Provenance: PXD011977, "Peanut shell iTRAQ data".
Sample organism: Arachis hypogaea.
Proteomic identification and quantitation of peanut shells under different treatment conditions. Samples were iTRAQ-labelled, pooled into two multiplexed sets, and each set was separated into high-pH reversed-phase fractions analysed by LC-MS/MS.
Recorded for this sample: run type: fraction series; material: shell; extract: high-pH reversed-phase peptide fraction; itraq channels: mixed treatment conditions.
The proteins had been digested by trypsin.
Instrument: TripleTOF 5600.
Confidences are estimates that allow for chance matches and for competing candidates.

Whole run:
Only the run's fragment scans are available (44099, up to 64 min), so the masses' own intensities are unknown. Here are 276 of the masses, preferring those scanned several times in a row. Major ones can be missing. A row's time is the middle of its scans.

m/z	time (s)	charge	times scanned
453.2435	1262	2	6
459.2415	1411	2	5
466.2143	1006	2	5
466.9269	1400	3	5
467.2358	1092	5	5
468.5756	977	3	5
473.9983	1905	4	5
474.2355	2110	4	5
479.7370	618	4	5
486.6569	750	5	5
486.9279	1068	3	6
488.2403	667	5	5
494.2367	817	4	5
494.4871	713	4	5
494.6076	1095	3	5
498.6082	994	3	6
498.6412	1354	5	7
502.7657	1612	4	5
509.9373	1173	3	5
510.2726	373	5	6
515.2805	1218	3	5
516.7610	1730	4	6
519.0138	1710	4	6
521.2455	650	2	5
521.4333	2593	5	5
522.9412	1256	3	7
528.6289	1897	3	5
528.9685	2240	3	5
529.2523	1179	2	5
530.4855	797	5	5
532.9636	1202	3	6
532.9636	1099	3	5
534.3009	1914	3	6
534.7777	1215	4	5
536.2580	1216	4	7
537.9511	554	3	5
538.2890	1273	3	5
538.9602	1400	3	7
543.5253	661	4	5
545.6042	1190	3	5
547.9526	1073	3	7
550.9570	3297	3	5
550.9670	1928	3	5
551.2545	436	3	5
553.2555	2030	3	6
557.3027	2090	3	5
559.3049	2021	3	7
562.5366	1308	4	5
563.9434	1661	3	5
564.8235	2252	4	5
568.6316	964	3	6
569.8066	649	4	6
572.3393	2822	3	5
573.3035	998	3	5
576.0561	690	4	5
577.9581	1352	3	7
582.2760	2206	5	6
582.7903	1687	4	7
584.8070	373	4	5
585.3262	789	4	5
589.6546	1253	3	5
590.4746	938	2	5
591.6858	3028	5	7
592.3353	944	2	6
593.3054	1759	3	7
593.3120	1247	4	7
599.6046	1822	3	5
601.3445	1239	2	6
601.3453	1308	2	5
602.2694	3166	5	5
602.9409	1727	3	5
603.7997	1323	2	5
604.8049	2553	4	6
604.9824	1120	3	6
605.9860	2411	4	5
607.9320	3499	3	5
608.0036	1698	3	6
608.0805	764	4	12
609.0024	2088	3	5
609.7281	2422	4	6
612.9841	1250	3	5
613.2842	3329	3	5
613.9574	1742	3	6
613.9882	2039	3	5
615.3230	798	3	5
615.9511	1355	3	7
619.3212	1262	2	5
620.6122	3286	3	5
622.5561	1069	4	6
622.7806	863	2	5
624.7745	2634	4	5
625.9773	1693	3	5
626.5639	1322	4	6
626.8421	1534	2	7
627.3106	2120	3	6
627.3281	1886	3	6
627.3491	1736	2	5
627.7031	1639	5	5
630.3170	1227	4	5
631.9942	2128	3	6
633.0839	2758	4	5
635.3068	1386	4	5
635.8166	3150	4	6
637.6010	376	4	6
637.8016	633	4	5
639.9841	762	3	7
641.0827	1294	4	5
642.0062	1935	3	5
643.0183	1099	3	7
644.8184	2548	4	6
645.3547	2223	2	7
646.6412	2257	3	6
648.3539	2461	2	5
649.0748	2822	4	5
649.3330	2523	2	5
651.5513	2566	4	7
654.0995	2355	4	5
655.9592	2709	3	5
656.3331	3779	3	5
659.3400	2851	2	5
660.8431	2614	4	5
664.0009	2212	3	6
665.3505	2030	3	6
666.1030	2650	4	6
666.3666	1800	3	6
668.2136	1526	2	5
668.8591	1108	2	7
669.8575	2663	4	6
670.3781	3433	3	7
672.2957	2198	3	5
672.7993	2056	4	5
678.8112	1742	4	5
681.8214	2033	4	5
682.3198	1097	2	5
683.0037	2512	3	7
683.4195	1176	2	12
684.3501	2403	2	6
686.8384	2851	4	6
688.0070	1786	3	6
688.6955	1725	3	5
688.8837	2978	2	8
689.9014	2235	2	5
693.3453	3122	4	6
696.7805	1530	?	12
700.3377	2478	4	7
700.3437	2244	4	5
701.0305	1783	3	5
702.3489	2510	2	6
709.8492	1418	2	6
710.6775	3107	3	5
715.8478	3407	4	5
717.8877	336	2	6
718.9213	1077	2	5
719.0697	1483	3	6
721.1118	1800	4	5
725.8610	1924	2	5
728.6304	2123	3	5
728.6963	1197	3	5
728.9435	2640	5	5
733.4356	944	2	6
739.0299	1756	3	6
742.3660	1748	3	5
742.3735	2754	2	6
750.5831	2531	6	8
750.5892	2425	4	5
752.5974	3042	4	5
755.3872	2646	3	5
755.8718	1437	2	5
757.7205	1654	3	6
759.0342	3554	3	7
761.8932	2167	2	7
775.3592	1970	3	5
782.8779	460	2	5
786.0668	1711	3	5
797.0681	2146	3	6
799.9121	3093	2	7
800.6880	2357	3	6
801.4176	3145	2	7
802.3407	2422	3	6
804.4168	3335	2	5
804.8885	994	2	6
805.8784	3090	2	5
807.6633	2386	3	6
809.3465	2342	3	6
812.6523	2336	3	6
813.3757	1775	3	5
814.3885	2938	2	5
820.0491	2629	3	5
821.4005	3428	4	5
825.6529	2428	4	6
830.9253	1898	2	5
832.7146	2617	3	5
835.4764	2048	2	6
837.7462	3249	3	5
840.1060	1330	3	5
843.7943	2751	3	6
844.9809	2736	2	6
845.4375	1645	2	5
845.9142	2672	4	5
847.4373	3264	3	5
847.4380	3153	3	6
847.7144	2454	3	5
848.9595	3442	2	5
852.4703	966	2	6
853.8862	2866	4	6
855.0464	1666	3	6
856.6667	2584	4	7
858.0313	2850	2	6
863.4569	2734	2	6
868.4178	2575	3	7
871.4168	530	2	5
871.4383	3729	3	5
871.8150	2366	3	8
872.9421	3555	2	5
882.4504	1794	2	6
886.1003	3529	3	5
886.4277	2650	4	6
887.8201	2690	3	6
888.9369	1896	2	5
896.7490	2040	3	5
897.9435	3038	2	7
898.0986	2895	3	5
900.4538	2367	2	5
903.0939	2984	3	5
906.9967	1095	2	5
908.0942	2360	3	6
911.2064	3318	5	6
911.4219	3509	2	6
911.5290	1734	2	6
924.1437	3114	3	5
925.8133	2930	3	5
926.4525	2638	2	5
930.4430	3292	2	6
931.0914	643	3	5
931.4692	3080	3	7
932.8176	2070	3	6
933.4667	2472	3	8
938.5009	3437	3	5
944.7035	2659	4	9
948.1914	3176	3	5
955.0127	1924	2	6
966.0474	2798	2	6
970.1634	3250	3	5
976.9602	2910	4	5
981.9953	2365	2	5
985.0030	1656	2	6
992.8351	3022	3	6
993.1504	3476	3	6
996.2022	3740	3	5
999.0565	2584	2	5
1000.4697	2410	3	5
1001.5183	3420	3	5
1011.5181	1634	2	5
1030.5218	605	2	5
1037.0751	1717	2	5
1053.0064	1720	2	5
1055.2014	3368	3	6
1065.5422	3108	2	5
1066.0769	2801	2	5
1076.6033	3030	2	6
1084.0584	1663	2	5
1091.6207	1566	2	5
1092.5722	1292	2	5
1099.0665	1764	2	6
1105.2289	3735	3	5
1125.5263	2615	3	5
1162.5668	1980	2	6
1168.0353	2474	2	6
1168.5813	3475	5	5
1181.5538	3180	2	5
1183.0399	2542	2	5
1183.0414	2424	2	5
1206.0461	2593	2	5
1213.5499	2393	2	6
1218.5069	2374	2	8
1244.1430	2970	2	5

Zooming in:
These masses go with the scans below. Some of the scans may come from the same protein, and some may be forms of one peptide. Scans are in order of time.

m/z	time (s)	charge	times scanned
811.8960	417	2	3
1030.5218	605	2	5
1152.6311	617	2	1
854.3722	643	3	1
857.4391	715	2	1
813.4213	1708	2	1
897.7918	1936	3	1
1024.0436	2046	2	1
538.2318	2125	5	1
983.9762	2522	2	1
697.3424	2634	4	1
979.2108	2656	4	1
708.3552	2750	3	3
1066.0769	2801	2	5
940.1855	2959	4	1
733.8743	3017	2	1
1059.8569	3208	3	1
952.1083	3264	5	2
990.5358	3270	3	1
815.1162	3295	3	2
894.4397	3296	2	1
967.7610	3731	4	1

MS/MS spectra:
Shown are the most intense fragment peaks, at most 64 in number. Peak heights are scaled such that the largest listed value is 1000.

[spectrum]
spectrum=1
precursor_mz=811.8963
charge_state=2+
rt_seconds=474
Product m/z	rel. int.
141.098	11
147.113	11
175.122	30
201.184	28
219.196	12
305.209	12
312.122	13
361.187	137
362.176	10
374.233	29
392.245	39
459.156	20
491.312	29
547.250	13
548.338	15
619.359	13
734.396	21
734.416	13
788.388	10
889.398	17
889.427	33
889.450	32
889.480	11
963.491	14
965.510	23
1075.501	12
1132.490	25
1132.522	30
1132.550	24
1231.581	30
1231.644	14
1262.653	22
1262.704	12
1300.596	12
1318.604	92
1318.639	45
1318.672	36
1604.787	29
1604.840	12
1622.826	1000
What each peak is: 1622.826 precursor | 361.187 y3 | 392.245 b1 | 889.427 y8 | 1132.522 y11 | 175.122 y1 | 1231.581 y12 | 491.312 b2 | 1262.653 b10 | 734.396 b5 | 548.338 b3 | 963.491 b7 | 619.359 b4 | 547.250 y5 | 1075.501 y10 | 788.388 y7
Best hit: [+304.2054]-SVGADTQIADGER
Posterior probability: 0.99

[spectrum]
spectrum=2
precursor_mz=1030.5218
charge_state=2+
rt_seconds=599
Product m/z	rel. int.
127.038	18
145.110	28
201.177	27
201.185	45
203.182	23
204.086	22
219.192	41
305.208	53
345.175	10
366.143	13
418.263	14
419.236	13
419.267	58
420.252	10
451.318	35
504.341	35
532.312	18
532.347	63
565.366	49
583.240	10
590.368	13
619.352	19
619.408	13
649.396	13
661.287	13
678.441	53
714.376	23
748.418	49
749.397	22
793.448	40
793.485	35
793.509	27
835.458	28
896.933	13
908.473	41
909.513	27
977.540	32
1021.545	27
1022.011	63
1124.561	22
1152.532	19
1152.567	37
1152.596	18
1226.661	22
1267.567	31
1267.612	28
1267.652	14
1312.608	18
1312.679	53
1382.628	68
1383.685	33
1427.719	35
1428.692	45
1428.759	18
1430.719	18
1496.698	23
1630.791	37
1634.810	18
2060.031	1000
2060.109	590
What each peak is: 1382.628 b10 | 532.347 b2 | 1022.011 precursor-NH3 2+ | 419.267 b1 | 678.441 y3 | 1312.679 y9 | 565.366 y2 | 748.418 b4 | 1152.567 b8 | 793.485 y4 | 451.318 y1 | 504.341 a2 | 835.458 b5 | 1267.612 b9 | 1021.545 precursor-H2O 2+ | 1124.561 y7
Best hit: [+304.2054]-NLSESTTDDDLNK[+304.2054]
Posterior probability: 0.99

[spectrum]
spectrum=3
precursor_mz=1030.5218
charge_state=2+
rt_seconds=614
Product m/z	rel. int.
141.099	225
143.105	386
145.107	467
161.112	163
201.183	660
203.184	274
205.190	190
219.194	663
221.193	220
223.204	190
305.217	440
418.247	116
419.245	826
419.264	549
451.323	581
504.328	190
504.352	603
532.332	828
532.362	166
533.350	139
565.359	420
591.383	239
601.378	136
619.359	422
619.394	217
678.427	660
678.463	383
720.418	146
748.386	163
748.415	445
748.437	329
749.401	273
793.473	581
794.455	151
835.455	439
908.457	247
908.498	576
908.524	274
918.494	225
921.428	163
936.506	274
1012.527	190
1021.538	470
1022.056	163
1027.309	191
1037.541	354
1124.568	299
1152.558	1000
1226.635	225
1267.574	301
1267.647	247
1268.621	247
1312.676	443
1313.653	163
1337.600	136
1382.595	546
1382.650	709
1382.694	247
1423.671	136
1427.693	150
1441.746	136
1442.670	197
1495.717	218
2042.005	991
The same precursor as scan 2 and at about the same time. Shared peaks include that scan's b5, b8, b10, y1, y2, y4, y7 and y9.
What each peak is: 1152.558 b8 | 532.332 b2 | 1382.650 b10 | 504.352 a2 | 451.323 y1 | 793.473 y4 | 908.498 y5 | 1021.538 precursor-H2O 2+ | 748.415 b4 | 1312.676 y9 | 835.455 b5 | 619.359 b3 | 565.359 y2 | 1037.541 b7 | 1267.574 b9 | 1124.568 y7 | 936.506 b6 | 591.383 a3 | 918.494 b6-H2O | 1495.717 b11 | 720.418 a4 | 1423.671 y10-H2O
Best hit: [+304.2054]-NLSESTTDDDLNK[+304.2054]
Posterior probability: 0.99

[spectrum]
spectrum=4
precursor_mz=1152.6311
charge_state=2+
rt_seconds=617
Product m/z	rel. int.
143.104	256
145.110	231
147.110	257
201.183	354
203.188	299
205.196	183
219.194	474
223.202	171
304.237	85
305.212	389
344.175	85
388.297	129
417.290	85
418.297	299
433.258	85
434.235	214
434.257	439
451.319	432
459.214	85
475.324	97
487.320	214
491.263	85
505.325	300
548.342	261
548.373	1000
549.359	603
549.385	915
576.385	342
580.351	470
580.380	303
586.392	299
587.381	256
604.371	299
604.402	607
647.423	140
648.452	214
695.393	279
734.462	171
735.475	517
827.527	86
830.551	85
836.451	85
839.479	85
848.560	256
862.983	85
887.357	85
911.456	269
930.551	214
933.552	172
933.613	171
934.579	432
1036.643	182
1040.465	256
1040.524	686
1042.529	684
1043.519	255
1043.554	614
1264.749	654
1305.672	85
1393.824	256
What each peak is: 1040.524 y6 | 1264.749 b6 | 580.351 y2 | 434.257 b1 | 451.319 y1 | 305.212 tag ion | 604.371 b3 | 695.393 y3 | 911.456 y5 | 1393.824 b7 | 1036.643 b4
Best hit: [+304.2054]-EGLK[+304.2054]LDESEDEK[+304.2054]
Posterior probability: 0.99

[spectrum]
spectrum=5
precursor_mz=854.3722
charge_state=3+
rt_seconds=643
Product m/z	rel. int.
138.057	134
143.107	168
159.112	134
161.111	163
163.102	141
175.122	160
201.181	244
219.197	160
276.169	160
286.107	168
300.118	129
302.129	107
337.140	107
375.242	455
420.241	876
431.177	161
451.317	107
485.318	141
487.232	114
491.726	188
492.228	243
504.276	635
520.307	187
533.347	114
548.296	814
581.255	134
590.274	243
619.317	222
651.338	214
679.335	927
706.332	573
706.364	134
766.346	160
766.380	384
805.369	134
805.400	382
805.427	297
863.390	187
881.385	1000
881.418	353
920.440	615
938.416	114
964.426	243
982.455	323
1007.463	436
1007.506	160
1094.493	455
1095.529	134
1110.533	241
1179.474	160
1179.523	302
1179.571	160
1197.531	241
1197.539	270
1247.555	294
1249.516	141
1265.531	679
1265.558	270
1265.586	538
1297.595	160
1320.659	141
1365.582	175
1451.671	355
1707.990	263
What each peak is: 881.385 b5 | 679.335 b3 | 420.241 b1 | 548.296 b2 | 504.276 y4 | 920.440 y8 | 706.332 y6 | 375.242 y3 | 1094.493 y10 | 1007.463 y9 | 766.380 b4 | 805.400 y7 | 1451.671 y14 | 982.455 b6 | 1179.523 b8-H2O | 1247.555 y12-H2O | 1197.539 b8 | 1265.558 y12 | 964.426 b6-H2O | 651.338 a3 | 520.307 a2 | 863.390 b5-H2O | 431.177 int(VSDE) | 175.122 y1 | 276.169 y2
Best hit: [+304.2054]-DQMSDTQSVGNSSDVSDEVTR
Posterior probability: 0.99

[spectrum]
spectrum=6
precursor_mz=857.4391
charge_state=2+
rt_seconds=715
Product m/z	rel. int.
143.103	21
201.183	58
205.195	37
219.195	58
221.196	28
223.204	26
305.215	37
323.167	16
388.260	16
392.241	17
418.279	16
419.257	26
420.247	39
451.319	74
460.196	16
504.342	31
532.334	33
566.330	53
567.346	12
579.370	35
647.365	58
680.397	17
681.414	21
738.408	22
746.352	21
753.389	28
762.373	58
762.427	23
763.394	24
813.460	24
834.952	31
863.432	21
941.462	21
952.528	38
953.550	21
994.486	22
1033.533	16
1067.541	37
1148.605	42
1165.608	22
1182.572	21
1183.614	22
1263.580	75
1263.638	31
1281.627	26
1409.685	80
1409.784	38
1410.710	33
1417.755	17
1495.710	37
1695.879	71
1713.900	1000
What each peak is: 1713.900 precursor | 1263.580 b9 | 451.319 y1 | 647.365 b3 | 952.528 y6 | 1067.541 y7 | 532.334 b2 | 504.342 a2 | 419.257 b1 | 738.408 y4 | 863.432 b5 | 1182.572 y8 | 1033.533 b7
Best hit: [+304.2054]-NLDDTIGDDK[+304.2054]
Posterior probability: 0.99

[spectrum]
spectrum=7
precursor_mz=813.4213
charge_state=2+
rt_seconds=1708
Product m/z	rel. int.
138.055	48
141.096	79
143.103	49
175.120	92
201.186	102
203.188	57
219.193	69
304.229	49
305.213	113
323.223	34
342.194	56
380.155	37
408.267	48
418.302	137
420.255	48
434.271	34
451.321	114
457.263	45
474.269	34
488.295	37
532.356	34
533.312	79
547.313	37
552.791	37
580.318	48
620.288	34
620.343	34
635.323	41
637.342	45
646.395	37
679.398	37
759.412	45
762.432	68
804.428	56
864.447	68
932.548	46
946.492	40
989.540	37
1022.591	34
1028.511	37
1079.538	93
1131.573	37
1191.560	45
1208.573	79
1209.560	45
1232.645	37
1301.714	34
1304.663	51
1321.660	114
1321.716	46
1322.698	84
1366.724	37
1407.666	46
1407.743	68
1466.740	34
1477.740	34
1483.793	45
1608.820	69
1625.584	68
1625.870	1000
What each peak is: 418.302 b1 | 305.213 tag ion | 1079.538 y9 | 175.120 y1 | 1208.573 y10 | 762.432 b4 | 864.447 y7 | 804.428 precursor-H2O 2+ | 1191.560 y10-NH3 | 637.342 y5 | 989.540 b6 | 474.269 y4
Best hit: [+304.2054]-LENTLNYGLER
Posterior probability: 0.99

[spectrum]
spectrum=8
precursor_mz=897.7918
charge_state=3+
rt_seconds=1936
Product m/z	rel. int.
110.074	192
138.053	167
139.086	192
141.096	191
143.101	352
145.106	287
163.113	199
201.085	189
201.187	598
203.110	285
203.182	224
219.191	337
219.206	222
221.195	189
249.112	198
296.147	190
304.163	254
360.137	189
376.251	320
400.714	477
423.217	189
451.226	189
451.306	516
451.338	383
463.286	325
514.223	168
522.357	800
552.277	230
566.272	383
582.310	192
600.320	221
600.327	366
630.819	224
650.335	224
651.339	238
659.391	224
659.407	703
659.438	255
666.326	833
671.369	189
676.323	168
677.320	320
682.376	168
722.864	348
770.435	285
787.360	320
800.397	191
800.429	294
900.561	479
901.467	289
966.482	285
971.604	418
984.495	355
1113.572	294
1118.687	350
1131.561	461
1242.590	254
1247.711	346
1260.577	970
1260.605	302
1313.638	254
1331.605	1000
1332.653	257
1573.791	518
What each peak is: 666.326 b10 2+ | 522.357 y2 | 659.407 y3 | 1573.791 b12 | 900.561 y5 | 400.714 b5 2+ | 1131.561 b8 | 971.604 y6 | 566.272 b8 2+ | 984.495 b7-H2O | 722.864 b11 2+ | 1247.711 y8 | 463.286 b2 | 376.251 b1 | 1260.605 b9 | 800.429 b5 | 901.467 b6 | 770.435 y4-NH3 | 1242.590 b9-H2O | 1313.638 b10-H2O | 110.074 immonium H | 671.369 b4
Best hit: [+304.2054]-ASHAETTEEALEFALQHAK[+304.2054]
Posterior probability: 0.99

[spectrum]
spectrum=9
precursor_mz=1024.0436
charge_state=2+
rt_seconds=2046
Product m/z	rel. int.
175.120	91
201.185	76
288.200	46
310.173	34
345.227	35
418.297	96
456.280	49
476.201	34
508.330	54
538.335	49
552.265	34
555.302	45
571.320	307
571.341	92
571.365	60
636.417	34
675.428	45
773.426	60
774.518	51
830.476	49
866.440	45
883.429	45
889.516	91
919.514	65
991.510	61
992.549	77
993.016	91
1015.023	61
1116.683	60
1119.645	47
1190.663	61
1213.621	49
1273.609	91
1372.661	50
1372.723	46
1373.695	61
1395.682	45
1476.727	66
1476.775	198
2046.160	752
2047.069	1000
What each peak is: 571.320 y5 | 1476.775 b12 | 418.297 b1 | 175.120 y1 | 889.516 b6 | 1273.609 y12 | 774.518 b5 | 1372.661 y13 | 288.200 y2 | 675.428 b4 | 345.227 y3
Best hit: [+304.2054]-IGSLVDVQSSADPEGLR
Posterior probability: 0.99

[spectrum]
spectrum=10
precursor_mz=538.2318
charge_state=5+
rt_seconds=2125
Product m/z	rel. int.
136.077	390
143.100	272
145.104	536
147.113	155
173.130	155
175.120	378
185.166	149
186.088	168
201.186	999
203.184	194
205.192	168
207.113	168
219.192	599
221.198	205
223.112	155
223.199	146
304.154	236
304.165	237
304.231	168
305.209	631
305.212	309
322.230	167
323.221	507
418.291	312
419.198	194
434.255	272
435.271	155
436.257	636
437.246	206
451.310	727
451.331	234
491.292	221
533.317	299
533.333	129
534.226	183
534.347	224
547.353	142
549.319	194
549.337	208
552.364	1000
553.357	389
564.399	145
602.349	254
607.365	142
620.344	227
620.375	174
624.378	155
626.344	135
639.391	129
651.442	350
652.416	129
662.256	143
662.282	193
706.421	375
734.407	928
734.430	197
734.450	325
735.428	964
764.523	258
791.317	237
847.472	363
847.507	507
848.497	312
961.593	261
What each peak is: no ion series assigned
Best hit: no confident match

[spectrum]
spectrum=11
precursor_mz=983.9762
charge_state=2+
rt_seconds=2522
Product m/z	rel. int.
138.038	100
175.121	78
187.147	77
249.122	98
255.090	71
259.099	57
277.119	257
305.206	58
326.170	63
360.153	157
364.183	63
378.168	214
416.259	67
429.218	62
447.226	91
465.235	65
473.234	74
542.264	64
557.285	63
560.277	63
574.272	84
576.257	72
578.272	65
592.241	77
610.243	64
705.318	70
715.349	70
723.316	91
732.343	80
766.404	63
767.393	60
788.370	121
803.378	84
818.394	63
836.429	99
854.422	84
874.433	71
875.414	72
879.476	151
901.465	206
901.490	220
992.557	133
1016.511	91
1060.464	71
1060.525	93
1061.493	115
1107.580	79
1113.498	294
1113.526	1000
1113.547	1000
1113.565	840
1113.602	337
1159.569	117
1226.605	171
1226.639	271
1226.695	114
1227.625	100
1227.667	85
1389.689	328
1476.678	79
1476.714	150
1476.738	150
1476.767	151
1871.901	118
What each peak is: 1113.547 y9 | 1389.689 y11 | 1226.639 y10 | 277.119 b2 | 378.168 b3 | 901.465 y7 | 360.153 b3-H2O | 1476.738 y12 | 836.429 b7-H2O | 249.122 a2 | 1016.511 y8 | 854.422 b7 | 175.121 y1 | 473.234 b4-H2O | 416.259 y3 | 578.272 b5 | 465.235 int(TLSY) | 326.170 int(LPD) | 557.285 y9 2+ | 560.277 b5-H2O
Best hit: FETLSYLPDLNEEQLR
Posterior probability: 0.99

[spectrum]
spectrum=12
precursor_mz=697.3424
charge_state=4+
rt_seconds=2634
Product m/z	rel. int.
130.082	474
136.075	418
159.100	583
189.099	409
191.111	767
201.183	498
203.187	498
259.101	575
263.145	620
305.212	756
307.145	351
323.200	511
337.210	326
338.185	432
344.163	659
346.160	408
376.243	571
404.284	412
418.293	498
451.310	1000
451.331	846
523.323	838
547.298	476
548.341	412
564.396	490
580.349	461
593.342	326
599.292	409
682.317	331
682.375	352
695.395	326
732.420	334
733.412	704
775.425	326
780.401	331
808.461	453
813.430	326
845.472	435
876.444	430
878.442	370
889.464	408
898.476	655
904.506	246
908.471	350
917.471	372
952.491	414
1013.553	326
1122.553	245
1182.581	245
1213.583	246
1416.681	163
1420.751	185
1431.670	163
What each peak is: no ion series assigned
Best hit: unidentified

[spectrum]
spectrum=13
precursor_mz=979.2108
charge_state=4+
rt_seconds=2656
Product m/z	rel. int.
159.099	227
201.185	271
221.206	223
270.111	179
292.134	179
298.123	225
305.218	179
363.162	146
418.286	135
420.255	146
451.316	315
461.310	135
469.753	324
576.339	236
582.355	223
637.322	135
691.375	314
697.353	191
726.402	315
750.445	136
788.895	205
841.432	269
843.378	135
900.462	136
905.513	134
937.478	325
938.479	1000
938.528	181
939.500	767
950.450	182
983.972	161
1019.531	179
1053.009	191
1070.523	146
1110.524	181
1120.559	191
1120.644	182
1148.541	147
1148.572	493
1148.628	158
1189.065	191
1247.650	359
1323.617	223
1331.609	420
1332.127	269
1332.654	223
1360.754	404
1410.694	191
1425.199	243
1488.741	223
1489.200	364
What each peak is: 938.479 y6 | 1148.572 b7 | 1331.609 b21 2+ | 1360.754 b9 | 1247.650 b8 | 469.753 y6 2+ | 451.316 y1 | 726.402 y4 | 691.375 b3 | 841.432 y5 | 576.339 b2 | 582.355 y2 | 788.895 b11 2+ | 1189.065 b18 2+ | 1019.531 b6 | 983.972 b14 2+ | 461.310 b1 | 905.513 b5
Best hit: [+304.2054]-RDDLTNEVLTDGWFHTGDVGEWQPDGSMK[+304.2054]
Posterior probability: 0.99

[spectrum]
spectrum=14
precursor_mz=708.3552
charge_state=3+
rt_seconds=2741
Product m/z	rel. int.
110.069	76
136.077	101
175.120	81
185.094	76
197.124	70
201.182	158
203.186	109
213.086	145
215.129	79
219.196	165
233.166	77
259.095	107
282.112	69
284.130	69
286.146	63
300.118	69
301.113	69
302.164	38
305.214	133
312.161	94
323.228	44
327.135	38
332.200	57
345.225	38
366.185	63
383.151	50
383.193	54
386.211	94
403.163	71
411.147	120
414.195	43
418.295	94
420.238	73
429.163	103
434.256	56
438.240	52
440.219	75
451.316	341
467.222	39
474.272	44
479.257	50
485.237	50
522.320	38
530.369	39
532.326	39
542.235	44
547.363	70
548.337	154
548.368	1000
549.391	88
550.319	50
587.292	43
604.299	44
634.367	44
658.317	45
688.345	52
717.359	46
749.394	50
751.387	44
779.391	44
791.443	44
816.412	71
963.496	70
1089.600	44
What each peak is: no ion series assigned
Best hit: none found

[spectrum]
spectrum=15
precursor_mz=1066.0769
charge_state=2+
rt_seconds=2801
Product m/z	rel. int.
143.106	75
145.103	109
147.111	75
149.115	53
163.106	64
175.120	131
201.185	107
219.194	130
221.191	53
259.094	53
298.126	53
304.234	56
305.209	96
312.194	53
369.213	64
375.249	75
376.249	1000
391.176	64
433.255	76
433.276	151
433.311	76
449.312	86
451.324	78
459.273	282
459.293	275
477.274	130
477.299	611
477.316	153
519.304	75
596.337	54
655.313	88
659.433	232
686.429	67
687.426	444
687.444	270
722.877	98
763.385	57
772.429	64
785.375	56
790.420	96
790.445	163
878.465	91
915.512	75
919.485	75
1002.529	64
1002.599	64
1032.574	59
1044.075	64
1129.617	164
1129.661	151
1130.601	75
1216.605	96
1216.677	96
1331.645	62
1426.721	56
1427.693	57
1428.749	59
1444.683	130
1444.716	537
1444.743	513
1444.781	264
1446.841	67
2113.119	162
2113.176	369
What each peak is: 376.249 b1 | 477.299 b2 | 1444.743 y14 | 687.426 b4 | 459.293 b2-H2O | 1129.617 y11 | 790.445 y8 | 175.120 y1 | 722.877 y14 2+ | 1216.677 y12 | 878.465 y17 2+ | 655.313 int(PMSPLE) | 919.485 y9 | 915.512 b6 | 772.429 y8-H2O | 1032.574 y10 | 1428.749 b11 | 1427.693 y14-NH3 | 1426.721 y14-H2O | 312.194 int(TPL)
Best hit: [+304.2054]-ATPLPMSPLESLASSAVR
Posterior probability: 0.99

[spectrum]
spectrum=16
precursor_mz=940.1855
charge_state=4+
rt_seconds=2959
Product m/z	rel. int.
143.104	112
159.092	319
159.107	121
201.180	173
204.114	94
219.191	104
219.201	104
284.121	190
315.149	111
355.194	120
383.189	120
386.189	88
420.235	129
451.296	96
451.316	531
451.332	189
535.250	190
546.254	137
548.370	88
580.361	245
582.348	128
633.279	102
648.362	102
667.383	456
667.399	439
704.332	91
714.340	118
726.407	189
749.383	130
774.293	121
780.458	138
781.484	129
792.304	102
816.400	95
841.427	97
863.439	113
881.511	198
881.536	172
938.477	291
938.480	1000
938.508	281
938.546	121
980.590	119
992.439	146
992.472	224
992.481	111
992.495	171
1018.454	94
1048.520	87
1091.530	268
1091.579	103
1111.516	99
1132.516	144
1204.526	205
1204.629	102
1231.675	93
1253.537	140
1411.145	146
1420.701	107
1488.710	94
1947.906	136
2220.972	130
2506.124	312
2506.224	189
Against scan 13, the neutral mass is about 156.10 Da lighter. Shared peaks include scan 13's y1, y2, y4, y5 and y6. Shifted by that mass: that scan's b2 to 420.235 (b1 here), b6 to 863.439 (b5 here), b7 to 992.481 (b6 here), b8 to 1091.530 (b7 here), b9 to 1204.629 (b8 here).
What each peak is: 938.480 y6 | 451.316 y1 | 159.092 immonium W | 2506.124 b20 | 1091.530 b7 | 726.407 y4 | 1132.516 y17-NH3 2+ | 1947.906 b14 | 749.383 b4 | 420.235 b1 | 582.348 y2 | 355.194 y4-NH3 2+ | 863.439 b5 | 992.481 b6 | 1420.701 b10 | 648.362 b3 | 1204.629 b8 | 841.427 y5 | 1048.520 y7-H2O
Best hit: [+304.2054]-DDLTNEVLTDGWFHTGDVGEWQPDGSMK[+304.2054]
Posterior probability: 0.90

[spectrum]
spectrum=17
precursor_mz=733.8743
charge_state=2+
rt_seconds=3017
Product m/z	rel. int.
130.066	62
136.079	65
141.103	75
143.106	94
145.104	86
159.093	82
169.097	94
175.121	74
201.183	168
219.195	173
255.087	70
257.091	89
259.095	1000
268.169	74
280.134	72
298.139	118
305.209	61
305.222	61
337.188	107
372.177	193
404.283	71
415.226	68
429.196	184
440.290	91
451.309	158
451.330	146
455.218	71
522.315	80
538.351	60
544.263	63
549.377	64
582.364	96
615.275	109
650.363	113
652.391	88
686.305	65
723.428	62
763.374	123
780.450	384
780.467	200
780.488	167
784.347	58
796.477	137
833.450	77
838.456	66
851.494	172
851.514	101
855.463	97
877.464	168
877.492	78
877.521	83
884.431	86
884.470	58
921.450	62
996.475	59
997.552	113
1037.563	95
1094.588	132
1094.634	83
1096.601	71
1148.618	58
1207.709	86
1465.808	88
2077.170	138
What each peak is: no ion series assigned
Best hit: no peptide assigned

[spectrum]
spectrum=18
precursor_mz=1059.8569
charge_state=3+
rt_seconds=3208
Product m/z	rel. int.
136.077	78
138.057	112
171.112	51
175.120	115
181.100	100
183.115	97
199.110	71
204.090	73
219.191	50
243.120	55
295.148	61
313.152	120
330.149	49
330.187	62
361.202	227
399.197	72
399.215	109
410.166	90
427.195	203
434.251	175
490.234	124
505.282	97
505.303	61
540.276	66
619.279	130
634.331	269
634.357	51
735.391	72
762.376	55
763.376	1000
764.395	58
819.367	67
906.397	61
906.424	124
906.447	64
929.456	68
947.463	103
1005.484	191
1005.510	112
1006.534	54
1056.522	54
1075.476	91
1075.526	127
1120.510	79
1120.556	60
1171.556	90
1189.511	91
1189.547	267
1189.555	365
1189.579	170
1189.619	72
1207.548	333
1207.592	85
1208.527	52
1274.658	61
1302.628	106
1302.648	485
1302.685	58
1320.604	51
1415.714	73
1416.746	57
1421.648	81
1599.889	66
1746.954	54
What each peak is: 763.376 b4 | 1302.648 b9 | 1189.555 b8 | 1207.548 y10 | 634.331 b3 | 1189.547 y10-H2O | 361.202 y2 | 434.251 b1 | 619.279 y4 | 1075.526 b7 | 490.234 y3 | 906.424 y7 | 175.120 y1 | 1005.510 y8 | 1302.628 y11-H2O | 947.463 b6 | 181.100 y2 2+ | 505.282 b2 | 1171.556 b8-H2O | 1120.510 y9 | 1415.714 b10 | 929.456 b6-H2O | 540.276 int(PSQNI)
Best hit: [+304.2054]-EAEEPSQNILLMPTISDVSTVEEWR
Posterior probability: 0.99

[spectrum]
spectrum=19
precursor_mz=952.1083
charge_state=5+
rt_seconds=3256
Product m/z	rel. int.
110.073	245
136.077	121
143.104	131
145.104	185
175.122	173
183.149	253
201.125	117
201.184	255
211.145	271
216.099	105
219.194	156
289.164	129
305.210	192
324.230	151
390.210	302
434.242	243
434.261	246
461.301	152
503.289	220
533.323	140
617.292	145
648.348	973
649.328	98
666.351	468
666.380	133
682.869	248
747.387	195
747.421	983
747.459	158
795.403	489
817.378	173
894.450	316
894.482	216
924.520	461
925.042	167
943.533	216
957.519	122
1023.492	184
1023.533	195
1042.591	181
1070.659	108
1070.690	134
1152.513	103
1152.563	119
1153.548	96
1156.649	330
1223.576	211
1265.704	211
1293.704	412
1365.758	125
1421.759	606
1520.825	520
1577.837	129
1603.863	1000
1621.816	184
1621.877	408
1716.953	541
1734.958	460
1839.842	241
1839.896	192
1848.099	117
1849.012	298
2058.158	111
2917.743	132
What each peak is: 1603.863 b14-H2O | 747.421 b4 | 648.348 b3 | 1421.759 b12 | 1716.953 b15-H2O | 1520.825 b13 | 795.403 y6 | 666.351 y5 | 924.520 b16 2+ | 1734.958 b15 | 1293.704 b10 | 1621.877 b14 | 1156.649 b9 | 390.210 y3 | 1849.012 y32-H2O 2+ | 211.145 int(LP) | 183.149 int(LP-CO) | 682.869 b11 2+ | 434.261 b1 | 110.073 immonium H | 503.289 y4 | 894.482 y7 | 943.533 b6 | 1223.576 y10 | 1265.704 a10 | 305.210 tag ion | 1839.896 y16 | 1023.492 y8 | 1042.591 b7 | 175.122 y1 | 747.459 int(SQVK[+304.2054]) | 617.292 int(PPSSFT) | 533.323 b2 | 2917.743 b23 | 289.164 y2 | 136.077 immonium Y | 1152.563 y9 | 2058.158 b18 | 216.099 int(SQ) | 649.328 y5-NH3
Best hit: [+304.2054]-EVDVPVVGGHAGVTILPLLSQVK[+304.2054]PPSSFTAEEVEYLTNR
Posterior probability: 0.99

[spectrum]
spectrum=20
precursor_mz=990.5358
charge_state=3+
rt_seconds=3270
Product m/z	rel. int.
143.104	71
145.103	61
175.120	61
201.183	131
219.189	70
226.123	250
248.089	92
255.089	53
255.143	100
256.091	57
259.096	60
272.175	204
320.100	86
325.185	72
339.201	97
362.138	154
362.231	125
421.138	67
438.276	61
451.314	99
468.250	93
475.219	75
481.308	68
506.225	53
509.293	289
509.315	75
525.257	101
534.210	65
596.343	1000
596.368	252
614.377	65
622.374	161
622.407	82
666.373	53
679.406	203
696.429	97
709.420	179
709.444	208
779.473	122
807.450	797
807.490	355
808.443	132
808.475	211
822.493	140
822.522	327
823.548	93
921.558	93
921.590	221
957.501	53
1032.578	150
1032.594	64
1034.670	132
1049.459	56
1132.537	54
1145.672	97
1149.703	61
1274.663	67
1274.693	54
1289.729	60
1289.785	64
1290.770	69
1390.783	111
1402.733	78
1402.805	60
What each peak is: 596.343 y6 | 822.522 y8 | 509.293 b2 | 921.590 y9 | 709.444 y7 | 272.175 y2 | 679.406 b4 | 1032.578 b7 | 1034.670 y10 | 362.231 b1 | 255.143 y2-NH3 | 339.201 int(PQL) | 1145.672 b8 | 468.250 int(PQLE) | 475.219 int(M[+15.9949]DLV) | 325.185 int(PAGV) | 481.308 a2 | 421.138 int(TGM[+15.9949]D) | 175.120 y1 | 1149.703 y11 | 1274.693 b9
Best hit: [+304.2054]-GFLGQPQLEGALTGM[+15.9949]DLVIIPAGVPR
Posterior probability: 0.99

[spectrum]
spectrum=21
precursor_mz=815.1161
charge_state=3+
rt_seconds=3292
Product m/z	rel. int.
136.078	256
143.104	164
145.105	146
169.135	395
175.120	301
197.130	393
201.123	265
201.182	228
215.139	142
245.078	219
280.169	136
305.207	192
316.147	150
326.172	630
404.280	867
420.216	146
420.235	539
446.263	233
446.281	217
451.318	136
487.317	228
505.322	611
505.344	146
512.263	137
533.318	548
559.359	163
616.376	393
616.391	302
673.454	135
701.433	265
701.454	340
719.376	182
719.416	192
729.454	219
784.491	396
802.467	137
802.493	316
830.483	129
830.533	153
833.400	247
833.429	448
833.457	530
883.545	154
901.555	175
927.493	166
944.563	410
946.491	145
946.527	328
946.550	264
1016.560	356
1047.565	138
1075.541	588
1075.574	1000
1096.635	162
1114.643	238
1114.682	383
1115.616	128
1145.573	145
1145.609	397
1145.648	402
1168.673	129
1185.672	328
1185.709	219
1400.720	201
What each peak is: no ion series assigned
Best hit: none found

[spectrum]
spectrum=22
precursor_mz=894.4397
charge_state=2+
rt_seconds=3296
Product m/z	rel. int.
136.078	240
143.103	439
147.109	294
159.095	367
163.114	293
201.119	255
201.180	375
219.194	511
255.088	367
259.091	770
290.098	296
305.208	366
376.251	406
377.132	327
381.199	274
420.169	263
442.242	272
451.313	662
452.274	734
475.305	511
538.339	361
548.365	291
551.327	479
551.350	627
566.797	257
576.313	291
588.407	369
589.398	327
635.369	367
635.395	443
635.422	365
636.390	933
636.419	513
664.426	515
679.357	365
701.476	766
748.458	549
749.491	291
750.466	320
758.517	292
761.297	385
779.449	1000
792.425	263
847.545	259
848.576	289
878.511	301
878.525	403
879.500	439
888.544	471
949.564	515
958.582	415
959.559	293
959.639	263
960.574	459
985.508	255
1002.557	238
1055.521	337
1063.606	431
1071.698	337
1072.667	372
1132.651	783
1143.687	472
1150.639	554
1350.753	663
What each peak is: 779.449 b4 | 452.274 b1 | 1350.753 b10 | 551.350 b2 | 1150.639 b8 | 664.426 b3 | 949.564 b6 | 1063.606 b7 | 878.525 b5
Best hit: [+304.2054]-FVIDVANSLSSSNM
Posterior probability: 0.99

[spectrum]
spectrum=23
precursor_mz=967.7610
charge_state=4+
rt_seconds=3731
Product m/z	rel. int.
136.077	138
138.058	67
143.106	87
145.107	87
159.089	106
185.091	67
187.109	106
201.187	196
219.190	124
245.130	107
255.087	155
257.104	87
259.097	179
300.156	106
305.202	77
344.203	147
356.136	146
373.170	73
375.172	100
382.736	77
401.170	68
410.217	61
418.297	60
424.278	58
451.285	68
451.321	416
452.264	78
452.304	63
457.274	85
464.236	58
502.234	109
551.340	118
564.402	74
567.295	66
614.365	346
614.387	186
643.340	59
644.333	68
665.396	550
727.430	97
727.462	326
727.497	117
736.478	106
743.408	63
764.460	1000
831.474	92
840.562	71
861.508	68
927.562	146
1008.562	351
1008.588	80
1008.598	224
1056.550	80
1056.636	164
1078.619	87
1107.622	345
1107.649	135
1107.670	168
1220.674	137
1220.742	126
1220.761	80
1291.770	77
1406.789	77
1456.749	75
What each peak is: 764.460 b4 | 665.396 b3 | 451.321 y1 | 727.462 y3 | 614.387 y2 | 1056.636 y6 | 136.077 immonium Y | 1107.649 b7 | 1220.742 b8 | 551.340 b2 | 300.156 int(IAD) | 1008.588 b6 | 1291.770 b9 | 1406.789 b10 | 840.562 y4 | 401.170 int(VGED) | 861.508 b5 | 424.278 a1
Best hit: [+304.2054]-FVNVPFVIADATTLTQAGYVGEDVESILYK[+304.2054]
Posterior probability: 0.90

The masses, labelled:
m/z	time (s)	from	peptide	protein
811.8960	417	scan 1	[+304.2054]-SVGADTQIADGER	Coatomer subunit beta' (A0A444XC74)
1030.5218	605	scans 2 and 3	[+304.2054]-NLSESTTDDDLNK[+304.2054]	Polyadenylate-binding protein (A0A444X3D0)
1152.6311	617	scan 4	[+304.2054]-EGLK[+304.2054]LDESEDEK[+304.2054]	Histidine kinase/HSP90-like ATPase domain-containing protein (A0A445C2X2)
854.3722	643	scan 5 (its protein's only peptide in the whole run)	[+304.2054]-DQMSDTQSVGNSSDVSDEVTR	Peroxisomal membrane protein PEX14 (A0A445EPS2) (rests on one peptide)
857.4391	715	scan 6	[+304.2054]-NLDDTIGDDK[+304.2054]	Polyadenylate-binding protein (A0A444X3D0)
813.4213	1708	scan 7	[+304.2054]-LENTLNYGLER	Coatomer subunit beta' (A0A444XC74)
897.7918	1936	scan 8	[+304.2054]-ASHAETTEEALEFALQHAK[+304.2054]	Pyruvate kinase (A0A445DHF2)
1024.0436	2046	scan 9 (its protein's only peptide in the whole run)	[+304.2054]-IGSLVDVQSSADPEGLR	Protein mago nashi isogeny (A0A444XED0) (rests on one peptide)
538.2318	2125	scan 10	unknown	-
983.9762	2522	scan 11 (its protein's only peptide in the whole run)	FETLSYLPDLNEEQLR	RBCS (rests on one peptide)
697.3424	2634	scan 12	unknown	-
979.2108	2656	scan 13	[+304.2054]-RDDLTNEVLTDGWFHTGDVGEWQPDGSMK[+304.2054]	Long-chain-fatty-acid--CoA ligase (A0A445D6G5)
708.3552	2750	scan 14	unknown	-
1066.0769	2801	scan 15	[+304.2054]-ATPLPMSPLESLASSAVR	a variant or close relative of Pyruvate kinase (A0A445DHF2)
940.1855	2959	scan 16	[+304.2054]-DDLTNEVLTDGWFHTGDVGEWQPDGSMK[+304.2054]	Long-chain-fatty-acid--CoA ligase (A0A445D6G5)
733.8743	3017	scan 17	unknown	-
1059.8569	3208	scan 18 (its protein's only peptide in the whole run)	[+304.2054]-EAEEPSQNILLMPTISDVSTVEEWR	AB hydrolase-1 domain-containing protein (A0A445AZS7) (rests on one peptide)
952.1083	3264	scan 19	[+304.2054]-EVDVPVVGGHAGVTILPLLSQVK[+304.2054]PPSSFTAEEVEYLTNR	Malate dehydrogenase (A0A445DRP9)
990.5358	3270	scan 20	[+304.2054]-GFLGQPQLEGALTGM[+15.9949]DLVIIPAGVPR	Malate dehydrogenase (A0A445DRP9)
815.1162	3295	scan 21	unknown	-
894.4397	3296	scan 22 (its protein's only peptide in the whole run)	[+304.2054]-FVIDVANSLSSSNM	Enoyl reductase (ER) domain-containing protein (A0A444ZXU4) (rests on one peptide)
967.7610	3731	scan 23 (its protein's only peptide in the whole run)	[+304.2054]-FVNVPFVIADATTLTQAGYVGEDVESILYK[+304.2054]	CLP protease regulatory subunit CLPX3 (A0A6B9V9H3) (rests on one peptide)

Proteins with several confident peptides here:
- Scans 1 and 7: 2 peptides of Coatomer subunit beta' (Ahy_B09g094791, A0A444XC74). These scans cover residues 300-310 and 366-378 of its 947 residues.
- Scans 2, 3 and 6: 2 peptides of Polyadenylate-binding protein (Ahy_B10g103251, A0A444X3D0). These scans cover residues 216-228 and 319-328 of its 652 residues.
- Scans 8 and 15: 2 peptides of Pyruvate kinase (Ahy_A04g020321, A0A445DHF2) or of its close relatives.
- Scans 13 and 16: 2 peptides of Long-chain-fatty-acid--CoA ligase (Ahy_A05g024709, A0A445D6G5). These scans cover residues 496-524 of its 674 residues.
- Scans 19 and 20: 2 peptides of Malate dehydrogenase (Ahy_A03g011766, A0A445DRP9). These scans cover residues 99-124 and 211-249 of its 356 residues.